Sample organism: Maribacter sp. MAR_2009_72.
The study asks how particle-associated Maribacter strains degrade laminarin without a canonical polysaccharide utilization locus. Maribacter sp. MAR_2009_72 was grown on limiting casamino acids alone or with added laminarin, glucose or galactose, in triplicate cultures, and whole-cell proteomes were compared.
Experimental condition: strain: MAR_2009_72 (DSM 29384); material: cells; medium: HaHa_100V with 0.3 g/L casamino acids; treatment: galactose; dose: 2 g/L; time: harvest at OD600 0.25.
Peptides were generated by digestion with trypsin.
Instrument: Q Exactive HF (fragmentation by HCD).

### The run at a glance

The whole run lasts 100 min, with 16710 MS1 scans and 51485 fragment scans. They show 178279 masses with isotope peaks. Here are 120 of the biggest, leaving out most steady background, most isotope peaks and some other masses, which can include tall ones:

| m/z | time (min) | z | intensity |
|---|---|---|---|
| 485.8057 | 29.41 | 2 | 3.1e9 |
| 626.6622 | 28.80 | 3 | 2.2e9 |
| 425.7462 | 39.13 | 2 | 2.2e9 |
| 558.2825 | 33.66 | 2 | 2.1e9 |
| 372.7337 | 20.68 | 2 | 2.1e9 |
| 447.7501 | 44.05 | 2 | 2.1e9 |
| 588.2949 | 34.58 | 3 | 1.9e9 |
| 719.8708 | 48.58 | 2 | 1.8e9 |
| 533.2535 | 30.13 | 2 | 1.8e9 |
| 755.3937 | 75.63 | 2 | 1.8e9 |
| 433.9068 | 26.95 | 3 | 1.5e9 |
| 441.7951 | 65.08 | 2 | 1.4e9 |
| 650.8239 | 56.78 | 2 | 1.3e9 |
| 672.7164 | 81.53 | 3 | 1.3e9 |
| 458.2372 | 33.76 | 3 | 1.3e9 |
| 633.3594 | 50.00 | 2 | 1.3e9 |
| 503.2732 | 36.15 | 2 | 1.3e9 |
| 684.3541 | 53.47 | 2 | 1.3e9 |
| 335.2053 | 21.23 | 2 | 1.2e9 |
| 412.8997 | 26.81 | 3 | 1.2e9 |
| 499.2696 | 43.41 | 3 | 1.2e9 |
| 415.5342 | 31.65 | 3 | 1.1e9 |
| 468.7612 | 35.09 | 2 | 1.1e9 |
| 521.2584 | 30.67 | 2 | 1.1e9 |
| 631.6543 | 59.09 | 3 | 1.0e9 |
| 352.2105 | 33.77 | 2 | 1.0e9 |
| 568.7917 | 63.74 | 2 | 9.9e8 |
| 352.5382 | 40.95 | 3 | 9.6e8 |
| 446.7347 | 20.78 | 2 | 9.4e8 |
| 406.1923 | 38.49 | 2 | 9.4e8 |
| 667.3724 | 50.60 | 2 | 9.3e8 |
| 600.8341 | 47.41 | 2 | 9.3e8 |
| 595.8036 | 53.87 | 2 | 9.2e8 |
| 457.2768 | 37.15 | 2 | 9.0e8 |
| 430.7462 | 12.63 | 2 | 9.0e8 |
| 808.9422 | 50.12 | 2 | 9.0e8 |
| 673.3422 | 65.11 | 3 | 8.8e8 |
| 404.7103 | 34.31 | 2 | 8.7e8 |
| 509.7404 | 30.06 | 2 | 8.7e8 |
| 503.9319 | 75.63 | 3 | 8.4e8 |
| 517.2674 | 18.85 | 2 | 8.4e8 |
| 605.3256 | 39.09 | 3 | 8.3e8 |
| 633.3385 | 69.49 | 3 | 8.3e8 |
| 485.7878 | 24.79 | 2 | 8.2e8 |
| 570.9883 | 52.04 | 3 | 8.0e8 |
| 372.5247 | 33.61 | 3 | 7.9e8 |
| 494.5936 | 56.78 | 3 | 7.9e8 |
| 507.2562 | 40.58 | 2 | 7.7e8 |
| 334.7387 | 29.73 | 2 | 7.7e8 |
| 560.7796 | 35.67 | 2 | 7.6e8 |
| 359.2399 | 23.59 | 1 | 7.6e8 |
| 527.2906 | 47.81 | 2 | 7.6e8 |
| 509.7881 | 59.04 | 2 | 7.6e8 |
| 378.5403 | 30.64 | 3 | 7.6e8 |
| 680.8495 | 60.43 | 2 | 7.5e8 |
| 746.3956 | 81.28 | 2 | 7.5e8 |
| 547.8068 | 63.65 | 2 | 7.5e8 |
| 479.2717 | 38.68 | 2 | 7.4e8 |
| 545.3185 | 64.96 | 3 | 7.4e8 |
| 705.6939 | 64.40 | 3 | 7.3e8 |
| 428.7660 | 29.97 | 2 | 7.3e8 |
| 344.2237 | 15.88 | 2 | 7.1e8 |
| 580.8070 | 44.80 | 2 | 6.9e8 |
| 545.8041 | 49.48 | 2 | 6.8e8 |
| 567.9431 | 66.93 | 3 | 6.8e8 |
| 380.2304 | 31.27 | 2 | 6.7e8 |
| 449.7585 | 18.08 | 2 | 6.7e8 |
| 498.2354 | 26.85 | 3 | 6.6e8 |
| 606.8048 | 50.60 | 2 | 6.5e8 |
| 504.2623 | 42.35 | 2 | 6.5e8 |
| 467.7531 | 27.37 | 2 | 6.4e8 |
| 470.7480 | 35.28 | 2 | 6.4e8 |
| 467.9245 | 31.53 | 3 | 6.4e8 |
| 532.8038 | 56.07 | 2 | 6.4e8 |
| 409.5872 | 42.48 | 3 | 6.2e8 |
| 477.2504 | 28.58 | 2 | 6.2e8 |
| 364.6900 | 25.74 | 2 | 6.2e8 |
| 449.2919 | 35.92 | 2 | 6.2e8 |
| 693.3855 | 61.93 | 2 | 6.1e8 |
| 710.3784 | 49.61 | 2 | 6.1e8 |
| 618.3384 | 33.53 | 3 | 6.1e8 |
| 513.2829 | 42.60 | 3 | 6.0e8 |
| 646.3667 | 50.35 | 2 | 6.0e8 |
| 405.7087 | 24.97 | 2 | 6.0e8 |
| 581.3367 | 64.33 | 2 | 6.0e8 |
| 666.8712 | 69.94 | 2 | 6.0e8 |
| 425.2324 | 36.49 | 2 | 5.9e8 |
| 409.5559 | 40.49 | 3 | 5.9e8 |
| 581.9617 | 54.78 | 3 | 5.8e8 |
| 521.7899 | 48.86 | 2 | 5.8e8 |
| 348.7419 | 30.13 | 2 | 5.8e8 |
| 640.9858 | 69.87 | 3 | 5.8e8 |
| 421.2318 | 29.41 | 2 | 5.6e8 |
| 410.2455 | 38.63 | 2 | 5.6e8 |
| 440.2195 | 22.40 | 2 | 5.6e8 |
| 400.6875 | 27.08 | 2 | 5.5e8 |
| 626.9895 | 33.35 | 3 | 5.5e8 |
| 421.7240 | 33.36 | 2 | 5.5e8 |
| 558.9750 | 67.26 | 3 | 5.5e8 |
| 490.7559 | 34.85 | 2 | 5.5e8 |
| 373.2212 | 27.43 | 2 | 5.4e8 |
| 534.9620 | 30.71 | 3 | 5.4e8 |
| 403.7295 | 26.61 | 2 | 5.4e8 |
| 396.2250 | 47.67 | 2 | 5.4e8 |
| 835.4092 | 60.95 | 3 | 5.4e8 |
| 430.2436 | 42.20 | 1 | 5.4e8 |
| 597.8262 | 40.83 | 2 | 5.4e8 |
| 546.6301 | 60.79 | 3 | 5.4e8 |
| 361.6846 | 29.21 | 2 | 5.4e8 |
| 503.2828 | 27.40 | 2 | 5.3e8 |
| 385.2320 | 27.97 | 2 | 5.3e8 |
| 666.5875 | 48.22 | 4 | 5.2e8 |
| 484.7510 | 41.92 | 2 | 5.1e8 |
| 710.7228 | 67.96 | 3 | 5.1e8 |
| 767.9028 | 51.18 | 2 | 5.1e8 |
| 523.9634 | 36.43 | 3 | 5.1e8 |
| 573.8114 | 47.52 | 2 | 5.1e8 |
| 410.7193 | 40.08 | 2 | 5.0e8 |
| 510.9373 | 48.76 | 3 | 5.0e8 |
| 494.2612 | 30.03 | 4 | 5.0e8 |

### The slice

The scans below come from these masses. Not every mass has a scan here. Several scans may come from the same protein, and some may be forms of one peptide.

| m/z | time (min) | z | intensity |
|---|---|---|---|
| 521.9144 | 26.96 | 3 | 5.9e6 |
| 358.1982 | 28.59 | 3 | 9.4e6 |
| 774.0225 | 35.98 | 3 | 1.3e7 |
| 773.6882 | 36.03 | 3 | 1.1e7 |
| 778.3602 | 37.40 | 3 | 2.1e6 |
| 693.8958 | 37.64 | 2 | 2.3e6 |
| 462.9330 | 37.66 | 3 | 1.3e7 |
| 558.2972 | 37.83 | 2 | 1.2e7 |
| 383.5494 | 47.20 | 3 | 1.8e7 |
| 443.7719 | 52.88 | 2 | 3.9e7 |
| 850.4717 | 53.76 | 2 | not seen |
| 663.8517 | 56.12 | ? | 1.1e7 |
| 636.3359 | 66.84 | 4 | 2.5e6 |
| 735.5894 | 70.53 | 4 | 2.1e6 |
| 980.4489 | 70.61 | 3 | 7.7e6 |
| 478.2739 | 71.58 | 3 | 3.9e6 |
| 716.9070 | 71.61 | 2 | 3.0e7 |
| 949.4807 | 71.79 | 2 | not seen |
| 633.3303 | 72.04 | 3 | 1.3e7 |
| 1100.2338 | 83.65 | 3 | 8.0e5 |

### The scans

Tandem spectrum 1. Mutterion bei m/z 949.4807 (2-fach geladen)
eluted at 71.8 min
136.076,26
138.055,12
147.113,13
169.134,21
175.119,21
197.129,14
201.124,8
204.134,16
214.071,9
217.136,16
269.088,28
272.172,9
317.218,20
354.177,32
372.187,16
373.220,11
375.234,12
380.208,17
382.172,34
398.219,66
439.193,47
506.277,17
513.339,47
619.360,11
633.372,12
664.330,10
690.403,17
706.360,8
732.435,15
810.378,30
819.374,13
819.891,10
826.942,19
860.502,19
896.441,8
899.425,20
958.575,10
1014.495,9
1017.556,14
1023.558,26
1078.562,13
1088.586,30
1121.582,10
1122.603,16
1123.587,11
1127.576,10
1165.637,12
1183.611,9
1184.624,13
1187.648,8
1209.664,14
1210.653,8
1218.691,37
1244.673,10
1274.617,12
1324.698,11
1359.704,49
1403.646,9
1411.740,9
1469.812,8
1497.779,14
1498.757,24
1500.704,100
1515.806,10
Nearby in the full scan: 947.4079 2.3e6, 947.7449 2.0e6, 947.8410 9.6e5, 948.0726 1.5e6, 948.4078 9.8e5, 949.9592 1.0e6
Best match: LSYDNSPYGQFLPVLGK (confidence 0.90)
Interpreted peaks: {"y_1": 147.113, "y_2": 204.134, "y_3": 317.218, "y_5": 513.339, "y_9": 958.575, "y_11": 1218.691, "b_2": 201.124, "immonium Y": 136.076}

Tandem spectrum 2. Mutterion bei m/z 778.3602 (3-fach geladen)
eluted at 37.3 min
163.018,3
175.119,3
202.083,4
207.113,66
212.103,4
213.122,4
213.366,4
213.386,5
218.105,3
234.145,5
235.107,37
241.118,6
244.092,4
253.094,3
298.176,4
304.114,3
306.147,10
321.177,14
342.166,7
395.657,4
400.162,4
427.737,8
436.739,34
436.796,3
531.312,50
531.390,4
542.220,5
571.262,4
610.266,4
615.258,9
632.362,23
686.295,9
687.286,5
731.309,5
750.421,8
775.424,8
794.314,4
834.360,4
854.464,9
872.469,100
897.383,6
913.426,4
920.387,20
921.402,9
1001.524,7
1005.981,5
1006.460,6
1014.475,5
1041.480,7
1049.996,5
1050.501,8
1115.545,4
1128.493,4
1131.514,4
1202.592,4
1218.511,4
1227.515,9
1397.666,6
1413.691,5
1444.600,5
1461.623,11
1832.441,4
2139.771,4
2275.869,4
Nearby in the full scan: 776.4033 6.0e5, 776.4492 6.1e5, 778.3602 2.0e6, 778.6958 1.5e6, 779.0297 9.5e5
Best match: AYASQFHDPNSNEPE[Methyl]TPISSK (confidence 0.90)
Source protein: Bacillithiol biosynthesis deacetylase BshB1 (SAMN05192545_1605, A0ABY0UEL3, Maribacter dokdonensis)
Interpreted peaks: {"y_2": 234.145, "y_3": 321.177, "y_5": 531.312, "y_6": 632.362, "y_7": 775.424, "y_8": 872.469, "y_8++": 436.739, "y_9": 1001.524, "y_10": 1115.545, "y_11": 1202.592, "y_13": 1413.691, "y_18++": 1014.475, "y_19++": 1049.996, "y_20++": 1131.514, "b_2": 235.107, "b_3": 306.147, "b_8": 920.387, "b_11": 1218.511, "b_13": 1461.623, "b_13++": 731.309, "y_8-H2O": 854.464, "y_8-H2O++": 427.737, "b_13-NH3": 1444.600, "b_19-H2O++": 1041.480, "a_2": 207.113, "internal-NS": 202.083, "internal-PN": 212.103, "internal-PE[Methyl]-CO": 213.122, "internal-PE[Methyl]": 241.118, "internal-NE": 244.092, "internal-HD": 253.094, "internal-PIS": 298.176, "internal-PE[Methyl]T": 342.166, "internal-FHD": 400.162, "internal-PNSNE": 542.220, "y_19++ isotope": 1050.501}

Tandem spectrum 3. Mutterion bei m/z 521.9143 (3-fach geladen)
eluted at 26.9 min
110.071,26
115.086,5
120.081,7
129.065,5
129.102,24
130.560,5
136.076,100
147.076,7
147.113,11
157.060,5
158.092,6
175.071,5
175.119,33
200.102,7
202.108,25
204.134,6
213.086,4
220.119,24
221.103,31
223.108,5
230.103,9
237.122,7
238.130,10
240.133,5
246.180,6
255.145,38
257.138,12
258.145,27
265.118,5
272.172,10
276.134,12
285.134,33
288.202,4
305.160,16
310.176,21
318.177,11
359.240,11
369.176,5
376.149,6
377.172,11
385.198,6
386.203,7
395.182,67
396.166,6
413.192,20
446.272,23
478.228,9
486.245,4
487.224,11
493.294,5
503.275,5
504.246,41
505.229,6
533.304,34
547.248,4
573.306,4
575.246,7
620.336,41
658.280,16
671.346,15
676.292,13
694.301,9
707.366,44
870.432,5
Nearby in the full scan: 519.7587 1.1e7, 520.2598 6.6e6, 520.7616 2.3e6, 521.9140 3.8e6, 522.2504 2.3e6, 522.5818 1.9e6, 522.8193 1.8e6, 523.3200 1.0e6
Best match: EDKGYTYSSSSAIR (confidence 0.99)
Interpreted peaks: {"y_1": 175.119, "y_2": 288.202, "y_3": 359.240, "y_4": 446.272, "y_5": 533.304, "y_6": 620.336, "y_7": 707.366, "y_8": 870.432, "y_9++": 486.245, "b_6": 694.301, "y_1-NH3": 158.092, "b_5-H2O": 575.246, "b_6-H2O": 676.292, "immonium Y": 136.076}

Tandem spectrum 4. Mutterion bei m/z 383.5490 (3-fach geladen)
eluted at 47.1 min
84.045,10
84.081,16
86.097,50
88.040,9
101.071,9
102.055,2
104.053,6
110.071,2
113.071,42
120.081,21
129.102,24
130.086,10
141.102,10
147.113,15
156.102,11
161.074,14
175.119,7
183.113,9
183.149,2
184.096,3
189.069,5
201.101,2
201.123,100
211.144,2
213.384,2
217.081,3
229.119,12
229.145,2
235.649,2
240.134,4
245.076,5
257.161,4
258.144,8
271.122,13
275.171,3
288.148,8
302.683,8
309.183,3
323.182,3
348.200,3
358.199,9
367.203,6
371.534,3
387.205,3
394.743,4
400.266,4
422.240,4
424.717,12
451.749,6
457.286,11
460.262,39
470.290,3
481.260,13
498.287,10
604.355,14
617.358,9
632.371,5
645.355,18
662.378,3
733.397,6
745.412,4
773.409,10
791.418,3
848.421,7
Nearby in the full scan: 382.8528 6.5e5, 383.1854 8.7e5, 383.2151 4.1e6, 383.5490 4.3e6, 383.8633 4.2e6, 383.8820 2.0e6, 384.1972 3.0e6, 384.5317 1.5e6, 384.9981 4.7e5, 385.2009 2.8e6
Best match: no reliable match
Some peaks fit a peptide that may have been co-isolated: GMLDEFGPKR [z=3] - y_1 175.119, b_2 189.069, y_3 400.266, y_4 457.286, y_5 604.355, y_6 733.397, y_7 848.421

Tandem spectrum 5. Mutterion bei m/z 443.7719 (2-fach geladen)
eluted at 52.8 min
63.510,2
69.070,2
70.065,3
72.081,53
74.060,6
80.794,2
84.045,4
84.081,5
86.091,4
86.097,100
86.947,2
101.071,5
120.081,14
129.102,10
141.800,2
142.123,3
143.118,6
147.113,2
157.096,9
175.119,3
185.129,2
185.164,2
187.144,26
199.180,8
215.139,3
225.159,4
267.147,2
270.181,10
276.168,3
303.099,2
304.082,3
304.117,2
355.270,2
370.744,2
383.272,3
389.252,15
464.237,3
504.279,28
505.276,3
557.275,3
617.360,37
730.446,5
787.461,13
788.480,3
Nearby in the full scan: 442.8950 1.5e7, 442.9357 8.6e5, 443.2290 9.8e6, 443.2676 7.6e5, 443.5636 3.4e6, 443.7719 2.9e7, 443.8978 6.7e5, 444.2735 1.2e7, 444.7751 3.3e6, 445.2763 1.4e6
Best match: VGIIDLTR (confidence 0.99)
Source protein: a variant or close relative of Bacillithiol biosynthesis deacetylase BshB1 (SAMN05192545_1605, A0ABY0UEL3, Maribacter dokdonensis)
Interpreted peaks: {"y_1": 175.119, "y_2": 276.168, "y_3": 389.252, "y_4": 504.279, "y_5": 617.360, "y_6": 730.446, "y_7": 787.461, "b_2": 157.096, "b_3": 270.181, "b_4": 383.272, "a_2": 129.102, "a_4": 355.270, "internal-LT-CO": 187.144, "internal-LT": 215.139, "immonium V": 72.081, "immonium T": 74.060, "immonium L/I": 86.097}

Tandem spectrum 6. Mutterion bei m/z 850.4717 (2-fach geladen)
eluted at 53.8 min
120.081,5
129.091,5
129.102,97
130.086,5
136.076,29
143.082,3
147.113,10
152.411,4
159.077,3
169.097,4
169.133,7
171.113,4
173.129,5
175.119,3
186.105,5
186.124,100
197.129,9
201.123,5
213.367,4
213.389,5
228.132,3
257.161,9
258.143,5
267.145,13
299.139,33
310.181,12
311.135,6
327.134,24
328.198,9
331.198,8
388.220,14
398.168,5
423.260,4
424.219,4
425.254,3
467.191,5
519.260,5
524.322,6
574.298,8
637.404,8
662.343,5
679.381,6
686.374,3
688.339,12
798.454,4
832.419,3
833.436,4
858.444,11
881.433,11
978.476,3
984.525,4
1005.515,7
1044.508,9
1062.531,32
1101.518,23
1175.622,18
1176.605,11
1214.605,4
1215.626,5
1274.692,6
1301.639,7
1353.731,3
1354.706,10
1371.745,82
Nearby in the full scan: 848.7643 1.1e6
Best match: AAGKPVIGFGLNWGPSK picked at isotope +1 (confidence 0.99)
Interpreted peaks: {"y_1": 147.113, "y_3": 331.198, "y_4": 388.220, "y_5": 574.298, "y_6": 688.339, "y_8": 858.444, "y_9": 1005.515, "y_10": 1062.531, "y_11": 1175.622, "y_12": 1274.692, "y_13": 1371.745, "y_13++": 686.374, "b_2": 143.082, "b_4": 328.198, "b_5": 425.254, "b_6": 524.322, "b_7": 637.404, "y_1-H2O": 129.102, "y_1-NH3": 130.086, "y_13-H2O": 1353.731, "y_13-NH3": 1354.706, "internal-AGK": 257.161, "immonium F": 120.081}

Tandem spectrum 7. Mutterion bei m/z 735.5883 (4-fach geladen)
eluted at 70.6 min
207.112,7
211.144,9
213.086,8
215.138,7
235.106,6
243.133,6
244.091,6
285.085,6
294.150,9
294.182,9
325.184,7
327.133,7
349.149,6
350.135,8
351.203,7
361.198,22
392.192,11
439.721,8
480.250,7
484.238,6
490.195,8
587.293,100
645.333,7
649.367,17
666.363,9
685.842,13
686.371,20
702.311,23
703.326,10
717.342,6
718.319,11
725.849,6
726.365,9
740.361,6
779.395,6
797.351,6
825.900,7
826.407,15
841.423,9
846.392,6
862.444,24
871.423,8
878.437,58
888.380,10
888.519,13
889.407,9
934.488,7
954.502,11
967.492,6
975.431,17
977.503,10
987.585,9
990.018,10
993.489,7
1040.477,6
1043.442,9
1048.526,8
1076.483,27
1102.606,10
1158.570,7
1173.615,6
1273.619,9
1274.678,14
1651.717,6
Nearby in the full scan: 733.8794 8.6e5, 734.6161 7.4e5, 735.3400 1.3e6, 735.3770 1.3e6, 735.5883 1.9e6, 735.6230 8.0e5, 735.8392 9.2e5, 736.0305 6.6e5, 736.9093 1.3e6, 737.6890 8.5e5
Best match: GAYGEISEDGSHIAYTPITSWDPEWR picked at isotope +2 (confidence 0.90)
Interpreted peaks: {"y_2": 361.198, "y_4": 587.293, "y_4++": 294.150, "y_5": 702.311, "y_7": 975.431, "y_8": 1076.483, "b_4": 349.149, "b_16": 1651.717, "internal-YGE": 350.135, "internal-TSWD": 490.195}

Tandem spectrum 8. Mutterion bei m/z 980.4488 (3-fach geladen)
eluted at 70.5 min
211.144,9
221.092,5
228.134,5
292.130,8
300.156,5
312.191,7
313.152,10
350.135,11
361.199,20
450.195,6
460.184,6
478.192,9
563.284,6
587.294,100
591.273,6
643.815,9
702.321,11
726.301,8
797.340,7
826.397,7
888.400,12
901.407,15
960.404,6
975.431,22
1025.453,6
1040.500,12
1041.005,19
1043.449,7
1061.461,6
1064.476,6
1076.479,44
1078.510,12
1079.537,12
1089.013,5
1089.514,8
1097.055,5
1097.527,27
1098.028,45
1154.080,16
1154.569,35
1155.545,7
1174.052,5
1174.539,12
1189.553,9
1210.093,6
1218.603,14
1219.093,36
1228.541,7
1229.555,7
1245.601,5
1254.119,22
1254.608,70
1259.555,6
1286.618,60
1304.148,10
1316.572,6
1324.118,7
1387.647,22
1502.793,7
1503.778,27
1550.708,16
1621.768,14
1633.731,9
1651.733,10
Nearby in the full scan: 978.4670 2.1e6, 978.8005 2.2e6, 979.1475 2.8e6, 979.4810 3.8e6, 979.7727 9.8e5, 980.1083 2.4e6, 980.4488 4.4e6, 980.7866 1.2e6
Best match: GAYGEISEDGSHIAYTPITSWDPEWR picked at isotope +2 (confidence 0.99)
Interpreted peaks: {"y_2": 361.199, "y_4": 587.294, "y_5": 702.321, "y_6": 888.400, "y_7": 975.431, "y_8": 1076.479, "y_9": 1189.553, "y_10": 1286.618, "y_10++": 643.815, "y_11": 1387.647, "y_12": 1550.708, "y_13": 1621.768, "y_20++": 1174.052, "b_3": 292.130, "b_5": 478.192, "b_6": 591.273, "b_13": 1316.572, "b_16": 1651.733, "b_20++": 1025.453, "b_5-H2O": 460.184, "b_16-H2O": 1633.731, "a_5": 450.195, "a_6": 563.284, "internal-PI": 211.144, "internal-YG": 221.092, "internal-GEI": 300.156, "internal-TPI": 312.191, "internal-YGE": 350.135}

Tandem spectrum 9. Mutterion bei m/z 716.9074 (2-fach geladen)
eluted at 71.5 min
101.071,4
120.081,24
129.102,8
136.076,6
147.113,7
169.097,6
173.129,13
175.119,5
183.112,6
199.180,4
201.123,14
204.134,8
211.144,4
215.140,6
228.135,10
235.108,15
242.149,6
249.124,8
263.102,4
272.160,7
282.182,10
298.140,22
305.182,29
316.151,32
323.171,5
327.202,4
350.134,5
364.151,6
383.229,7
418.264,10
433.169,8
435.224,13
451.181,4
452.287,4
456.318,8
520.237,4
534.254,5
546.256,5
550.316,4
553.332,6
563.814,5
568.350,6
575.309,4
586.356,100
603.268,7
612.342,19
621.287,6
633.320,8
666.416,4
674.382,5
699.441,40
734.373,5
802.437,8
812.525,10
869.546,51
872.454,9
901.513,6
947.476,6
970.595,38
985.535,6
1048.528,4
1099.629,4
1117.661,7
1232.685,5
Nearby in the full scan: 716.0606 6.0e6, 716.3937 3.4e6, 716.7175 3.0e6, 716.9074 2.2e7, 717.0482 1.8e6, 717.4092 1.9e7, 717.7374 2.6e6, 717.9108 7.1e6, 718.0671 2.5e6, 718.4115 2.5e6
Best match: LSDFTGIIPAITGK (confidence 0.99)
Interpreted peaks: {"y_1": 147.113, "y_2": 204.134, "y_3": 305.182, "y_4": 418.264, "y_6": 586.356, "y_7": 699.441, "y_8": 812.525, "y_9": 869.546, "y_10": 970.595, "y_11": 1117.661, "y_12": 1232.685, "b_2": 201.123, "b_3": 316.151, "b_6": 621.287, "b_7": 734.373, "y_1-H2O": 129.102, "y_6-H2O": 568.350, "b_2-H2O": 183.112, "b_3-H2O": 298.140, "b_5-H2O": 546.256, "a_2": 173.129, "internal-PA": 169.097, "internal-IP": 211.144, "internal-IT": 215.140, "internal-DF-CO": 235.108, "internal-FT": 249.124, "internal-DF": 263.102, "internal-TGI": 272.160, "internal-IPA": 282.182, "internal-SDF": 350.134, "internal-DFT": 364.151, "internal-PAIT": 383.229, "internal-SDFT": 451.181, "immonium F": 120.081}

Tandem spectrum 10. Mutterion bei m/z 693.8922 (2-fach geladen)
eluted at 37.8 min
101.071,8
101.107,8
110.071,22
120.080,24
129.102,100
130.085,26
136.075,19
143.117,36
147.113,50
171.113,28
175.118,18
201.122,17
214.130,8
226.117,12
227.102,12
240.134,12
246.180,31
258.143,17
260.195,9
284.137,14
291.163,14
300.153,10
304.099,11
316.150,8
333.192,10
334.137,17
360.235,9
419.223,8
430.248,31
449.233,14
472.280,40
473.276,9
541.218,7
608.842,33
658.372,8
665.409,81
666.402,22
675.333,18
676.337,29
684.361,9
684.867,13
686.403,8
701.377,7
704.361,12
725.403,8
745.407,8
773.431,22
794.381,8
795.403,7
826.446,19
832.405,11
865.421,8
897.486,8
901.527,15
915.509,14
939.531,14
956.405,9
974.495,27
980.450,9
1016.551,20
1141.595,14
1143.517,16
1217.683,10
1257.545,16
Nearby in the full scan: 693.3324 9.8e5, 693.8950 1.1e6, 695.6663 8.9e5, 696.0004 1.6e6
Best match: AVSLDKSTLPEVK (confidence 0.99)
Interpreted peaks: {"y_1": 147.113, "y_2": 246.180, "y_4": 472.280, "y_6": 686.403, "y_7": 773.431, "y_8": 901.527, "y_9": 1016.551, "y_11++": 608.842, "y_12++": 658.372, "b_2": 171.113, "b_3": 258.143, "b_7": 701.377, "b_9": 915.509, "b_11": 1141.595, "y_1-H2O": 129.102, "y_1-NH3": 130.085, "b_3-H2O": 240.134, "b_7-NH3": 684.361, "b_9-H2O": 897.486, "a_2": 143.117, "internal-SLD": 316.150, "immonium K": 101.107}

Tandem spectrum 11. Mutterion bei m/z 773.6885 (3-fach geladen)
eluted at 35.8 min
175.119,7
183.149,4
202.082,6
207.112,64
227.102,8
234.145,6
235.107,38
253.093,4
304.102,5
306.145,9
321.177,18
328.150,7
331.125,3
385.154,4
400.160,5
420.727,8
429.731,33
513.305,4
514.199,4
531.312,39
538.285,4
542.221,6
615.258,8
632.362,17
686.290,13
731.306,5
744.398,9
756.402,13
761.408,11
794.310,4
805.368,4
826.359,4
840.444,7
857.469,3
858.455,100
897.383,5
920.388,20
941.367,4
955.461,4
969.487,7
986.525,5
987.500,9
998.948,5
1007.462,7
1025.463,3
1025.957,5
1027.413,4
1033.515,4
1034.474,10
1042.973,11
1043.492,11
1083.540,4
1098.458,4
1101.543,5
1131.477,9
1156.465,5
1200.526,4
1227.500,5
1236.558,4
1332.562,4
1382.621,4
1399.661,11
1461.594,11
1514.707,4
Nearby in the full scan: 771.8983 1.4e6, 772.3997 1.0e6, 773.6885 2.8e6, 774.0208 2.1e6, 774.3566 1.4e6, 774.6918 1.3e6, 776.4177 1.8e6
Against scan 2, the neutral mass is about 14.02 Da lighter. Recurring here: that scan's b_3, b_8, b_13, b_13++, y_2, y_3, y_5 and y_6. Shifted by that mass, divided by the ion's charge: scan 2's y_7 to 761.408, y_8 to 858.455, y_8++ to 429.731, y_9 to 987.500, y_10 to 1101.543.
Best match: AYASQFHDPNSNEPETPISSK (confidence 0.99)
Source protein: Bacillithiol biosynthesis deacetylase BshB1 (SAMN05192545_1605, A0ABY0UEL3, Maribacter dokdonensis)
Interpreted peaks: {"y_2": 234.145, "y_3": 321.177, "y_5": 531.312, "y_6": 632.362, "y_7": 761.408, "y_8": 858.455, "y_8++": 429.731, "y_9": 987.500, "y_10": 1101.543, "y_13": 1399.661, "y_14": 1514.707, "y_18++": 1007.462, "y_19++": 1042.973, "b_2": 235.107, "b_3": 306.145, "b_7": 805.368, "b_8": 920.388, "b_10": 1131.477, "b_12": 1332.562, "b_13": 1461.594, "b_13++": 731.306, "y_5-H2O": 513.305, "y_8-H2O": 840.444, "y_8-H2O++": 420.727, "y_9-H2O": 969.487, "y_10-H2O": 1083.540, "y_18-NH3++": 998.948, "a_2": 207.112, "internal-NS": 202.082, "internal-EP": 227.102, "internal-HD": 253.093, "internal-PET": 328.150, "internal-SNE": 331.125, "internal-FHD": 400.160, "internal-PETPI": 538.285, "internal-PNSNE": 542.221}

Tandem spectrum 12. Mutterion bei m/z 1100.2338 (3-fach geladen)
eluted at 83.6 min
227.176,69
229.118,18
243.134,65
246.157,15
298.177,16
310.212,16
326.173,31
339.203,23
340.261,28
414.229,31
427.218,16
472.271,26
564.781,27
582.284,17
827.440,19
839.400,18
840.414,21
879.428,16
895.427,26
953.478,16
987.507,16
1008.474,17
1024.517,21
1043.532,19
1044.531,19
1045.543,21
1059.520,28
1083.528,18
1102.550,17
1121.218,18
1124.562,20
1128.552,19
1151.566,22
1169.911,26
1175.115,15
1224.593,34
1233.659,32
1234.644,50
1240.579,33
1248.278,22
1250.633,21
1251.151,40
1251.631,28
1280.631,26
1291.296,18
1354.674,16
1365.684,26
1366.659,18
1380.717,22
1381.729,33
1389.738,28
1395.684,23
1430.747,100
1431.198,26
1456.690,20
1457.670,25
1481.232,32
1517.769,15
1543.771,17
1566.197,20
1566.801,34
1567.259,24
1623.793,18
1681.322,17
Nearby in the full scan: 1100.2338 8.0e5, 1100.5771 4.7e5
Best match: unassigned

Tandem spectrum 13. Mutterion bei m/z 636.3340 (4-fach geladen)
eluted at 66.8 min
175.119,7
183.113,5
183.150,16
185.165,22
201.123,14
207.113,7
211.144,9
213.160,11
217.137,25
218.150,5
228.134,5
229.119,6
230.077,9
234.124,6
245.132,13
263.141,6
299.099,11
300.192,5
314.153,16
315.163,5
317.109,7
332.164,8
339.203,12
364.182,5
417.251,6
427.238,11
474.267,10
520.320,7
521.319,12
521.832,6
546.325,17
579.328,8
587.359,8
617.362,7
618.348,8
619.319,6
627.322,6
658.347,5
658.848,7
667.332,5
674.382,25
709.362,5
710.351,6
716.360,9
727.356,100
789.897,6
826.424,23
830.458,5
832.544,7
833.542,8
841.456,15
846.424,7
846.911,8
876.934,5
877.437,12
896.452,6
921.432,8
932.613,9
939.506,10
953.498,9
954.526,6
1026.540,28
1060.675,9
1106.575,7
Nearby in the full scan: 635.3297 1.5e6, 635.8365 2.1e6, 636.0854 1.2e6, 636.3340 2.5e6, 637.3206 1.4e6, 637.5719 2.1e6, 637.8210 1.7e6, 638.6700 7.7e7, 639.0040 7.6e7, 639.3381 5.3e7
Best match: MKLDILVFGAHPDDAELGAGGTIAK picked at isotope +3 (confidence 0.90)
Source protein: Bacillithiol biosynthesis deacetylase BshB1 (SAMN05192545_1605, A0ABY0UEL3, Maribacter dokdonensis)
Interpreted peaks: {"y_2": 218.150, "y_6": 546.325, "y_7": 617.362, "y_8": 674.382, "y_21++": 1026.540, "b_16++": 876.934, "y_2-NH3": 201.123, "b_16++ isotope": 877.437}

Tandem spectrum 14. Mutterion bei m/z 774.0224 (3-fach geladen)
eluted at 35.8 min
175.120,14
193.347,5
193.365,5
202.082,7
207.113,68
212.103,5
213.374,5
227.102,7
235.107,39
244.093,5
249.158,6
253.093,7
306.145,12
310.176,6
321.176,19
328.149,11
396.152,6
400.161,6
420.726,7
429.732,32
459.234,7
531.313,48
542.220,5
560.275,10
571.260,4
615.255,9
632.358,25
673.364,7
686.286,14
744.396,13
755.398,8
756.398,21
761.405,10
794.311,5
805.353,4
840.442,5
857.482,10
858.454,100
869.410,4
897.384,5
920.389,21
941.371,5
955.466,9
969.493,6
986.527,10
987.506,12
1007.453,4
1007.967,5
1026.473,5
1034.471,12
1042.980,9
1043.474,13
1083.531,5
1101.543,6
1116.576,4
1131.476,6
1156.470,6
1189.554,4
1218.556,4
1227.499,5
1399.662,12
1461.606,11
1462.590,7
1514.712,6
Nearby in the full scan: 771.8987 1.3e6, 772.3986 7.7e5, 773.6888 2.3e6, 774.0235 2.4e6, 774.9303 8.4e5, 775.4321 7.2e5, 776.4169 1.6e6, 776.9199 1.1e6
Best match: AYASQFHDPNSNEPETPISSK picked at isotope +1 (confidence 0.99)
Source protein: Bacillithiol biosynthesis deacetylase BshB1 (SAMN05192545_1605, A0ABY0UEL3, Maribacter dokdonensis)
Interpreted peaks: {"y_3": 321.176, "y_5": 531.313, "y_6": 632.358, "y_7": 761.405, "y_8": 858.454, "y_8++": 429.732, "y_9": 987.506, "y_10": 1101.543, "y_13": 1399.662, "y_14": 1514.712, "y_18++": 1007.453, "y_19++": 1042.980, "b_2": 235.107, "b_3": 306.145, "b_7": 805.353, "b_8": 920.389, "b_10": 1131.476, "b_13": 1461.606, "b_19++": 1043.474, "y_8-H2O": 840.442, "y_8-H2O++": 420.726, "y_9-H2O": 969.493, "y_10-H2O": 1083.531, "b_19-H2O++": 1034.471, "a_2": 207.113, "internal-NS": 202.082, "internal-PN": 212.103, "internal-EP": 227.102, "internal-NE": 244.093, "internal-HD": 253.093, "internal-PET": 328.149, "internal-FHD": 400.161, "internal-PNSNE": 542.220}

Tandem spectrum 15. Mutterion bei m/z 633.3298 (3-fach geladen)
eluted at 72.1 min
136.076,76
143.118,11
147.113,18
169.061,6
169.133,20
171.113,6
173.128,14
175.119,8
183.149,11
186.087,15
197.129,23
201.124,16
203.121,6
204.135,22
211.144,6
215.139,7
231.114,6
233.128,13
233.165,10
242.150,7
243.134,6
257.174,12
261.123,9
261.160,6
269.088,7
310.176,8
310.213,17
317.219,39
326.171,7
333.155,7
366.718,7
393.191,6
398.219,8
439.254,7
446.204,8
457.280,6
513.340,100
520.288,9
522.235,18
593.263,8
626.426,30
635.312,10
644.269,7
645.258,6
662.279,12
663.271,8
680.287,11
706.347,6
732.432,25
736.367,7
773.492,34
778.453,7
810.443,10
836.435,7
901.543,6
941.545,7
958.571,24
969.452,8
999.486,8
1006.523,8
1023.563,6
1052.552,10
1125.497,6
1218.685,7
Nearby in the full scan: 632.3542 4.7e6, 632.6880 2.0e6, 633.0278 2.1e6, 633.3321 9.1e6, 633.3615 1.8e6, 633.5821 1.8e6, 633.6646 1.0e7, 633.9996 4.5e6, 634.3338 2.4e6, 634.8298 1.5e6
The same neutral mass as scan 1, in a different charge state and at about the same time. The peaks in common include scan 1's b_2, y_1, y_2, y_3, y_5, y_9 and y_11.
Best match: LSYDNSPYGQFLPVLGK (confidence 0.99)
Interpreted peaks: {"y_1": 147.113, "y_2": 204.135, "y_3": 317.219, "y_5": 513.340, "y_5++": 257.174, "y_6": 626.426, "y_7": 773.492, "y_8": 901.543, "y_9": 958.571, "y_11": 1218.685, "b_2": 201.124, "b_5": 593.263, "b_6": 680.287, "y_9-NH3": 941.545, "b_6-H2O": 662.279, "a_2": 173.128, "internal-LG-CO": 143.118, "internal-PV-CO": 169.133, "internal-LG": 171.113, "internal-LP-CO": 183.149, "internal-GQ": 186.087, "internal-PV": 197.129, "internal-LP": 211.144, "internal-PY-CO": 233.128, "internal-FL-CO": 233.165, "internal-PY": 261.123, "internal-FL": 261.160, "internal-LPV": 310.213, "internal-GQF": 333.155, "internal-PYGQ": 446.204, "internal-FLPV": 457.280, "immonium Y": 136.076}

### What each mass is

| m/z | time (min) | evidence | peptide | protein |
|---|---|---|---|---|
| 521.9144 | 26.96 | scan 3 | EDKGYTYSSSSAIR | - |
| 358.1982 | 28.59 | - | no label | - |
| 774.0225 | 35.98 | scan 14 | AYASQFHDPNSNEPETPISSK picked at isotope +1 | Bacillithiol biosynthesis deacetylase BshB1 (A0ABY0UEL3) |
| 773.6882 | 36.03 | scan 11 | AYASQFHDPNSNEPETPISSK | Bacillithiol biosynthesis deacetylase BshB1 (A0ABY0UEL3) |
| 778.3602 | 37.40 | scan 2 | AYASQFHDPNSNEPE[Methyl]TPISSK | Bacillithiol biosynthesis deacetylase BshB1 (A0ABY0UEL3) |
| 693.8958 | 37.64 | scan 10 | AVSLDKSTLPEVK | - |
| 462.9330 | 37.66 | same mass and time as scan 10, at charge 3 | AVSLDKSTLPEVK | - |
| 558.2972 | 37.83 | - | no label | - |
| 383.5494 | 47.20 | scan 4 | no label | - |
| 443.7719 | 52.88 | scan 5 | VGIIDLTR | a variant or close relative of Bacillithiol biosynthesis deacetylase BshB1 (A0ABY0UEL3) |
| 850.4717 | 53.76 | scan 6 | AAGKPVIGFGLNWGPSK picked at isotope +1 | - |
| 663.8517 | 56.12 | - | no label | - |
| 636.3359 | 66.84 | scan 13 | MKLDILVFGAHPDDAELGAGGTIAK picked at isotope +3 | Bacillithiol biosynthesis deacetylase BshB1 (A0ABY0UEL3) |
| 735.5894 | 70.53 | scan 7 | GAYGEISEDGSHIAYTPITSWDPEWR picked at isotope +2 | - |
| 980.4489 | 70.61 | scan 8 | GAYGEISEDGSHIAYTPITSWDPEWR picked at isotope +2 | - |
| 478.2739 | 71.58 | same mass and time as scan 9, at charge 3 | LSDFTGIIPAITGK | - |
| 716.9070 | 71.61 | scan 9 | LSDFTGIIPAITGK | - |
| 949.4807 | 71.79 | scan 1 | LSYDNSPYGQFLPVLGK | - |
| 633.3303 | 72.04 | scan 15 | LSYDNSPYGQFLPVLGK | - |
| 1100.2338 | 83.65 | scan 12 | no label | - |

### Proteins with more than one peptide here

- Scans 2, 5, 11, 13 and 14: 3 peptides of Bacillithiol biosynthesis deacetylase BshB1 (SAMN05192545_1605, A0ABY0UEL3, Maribacter dokdonensis) or of its close relatives.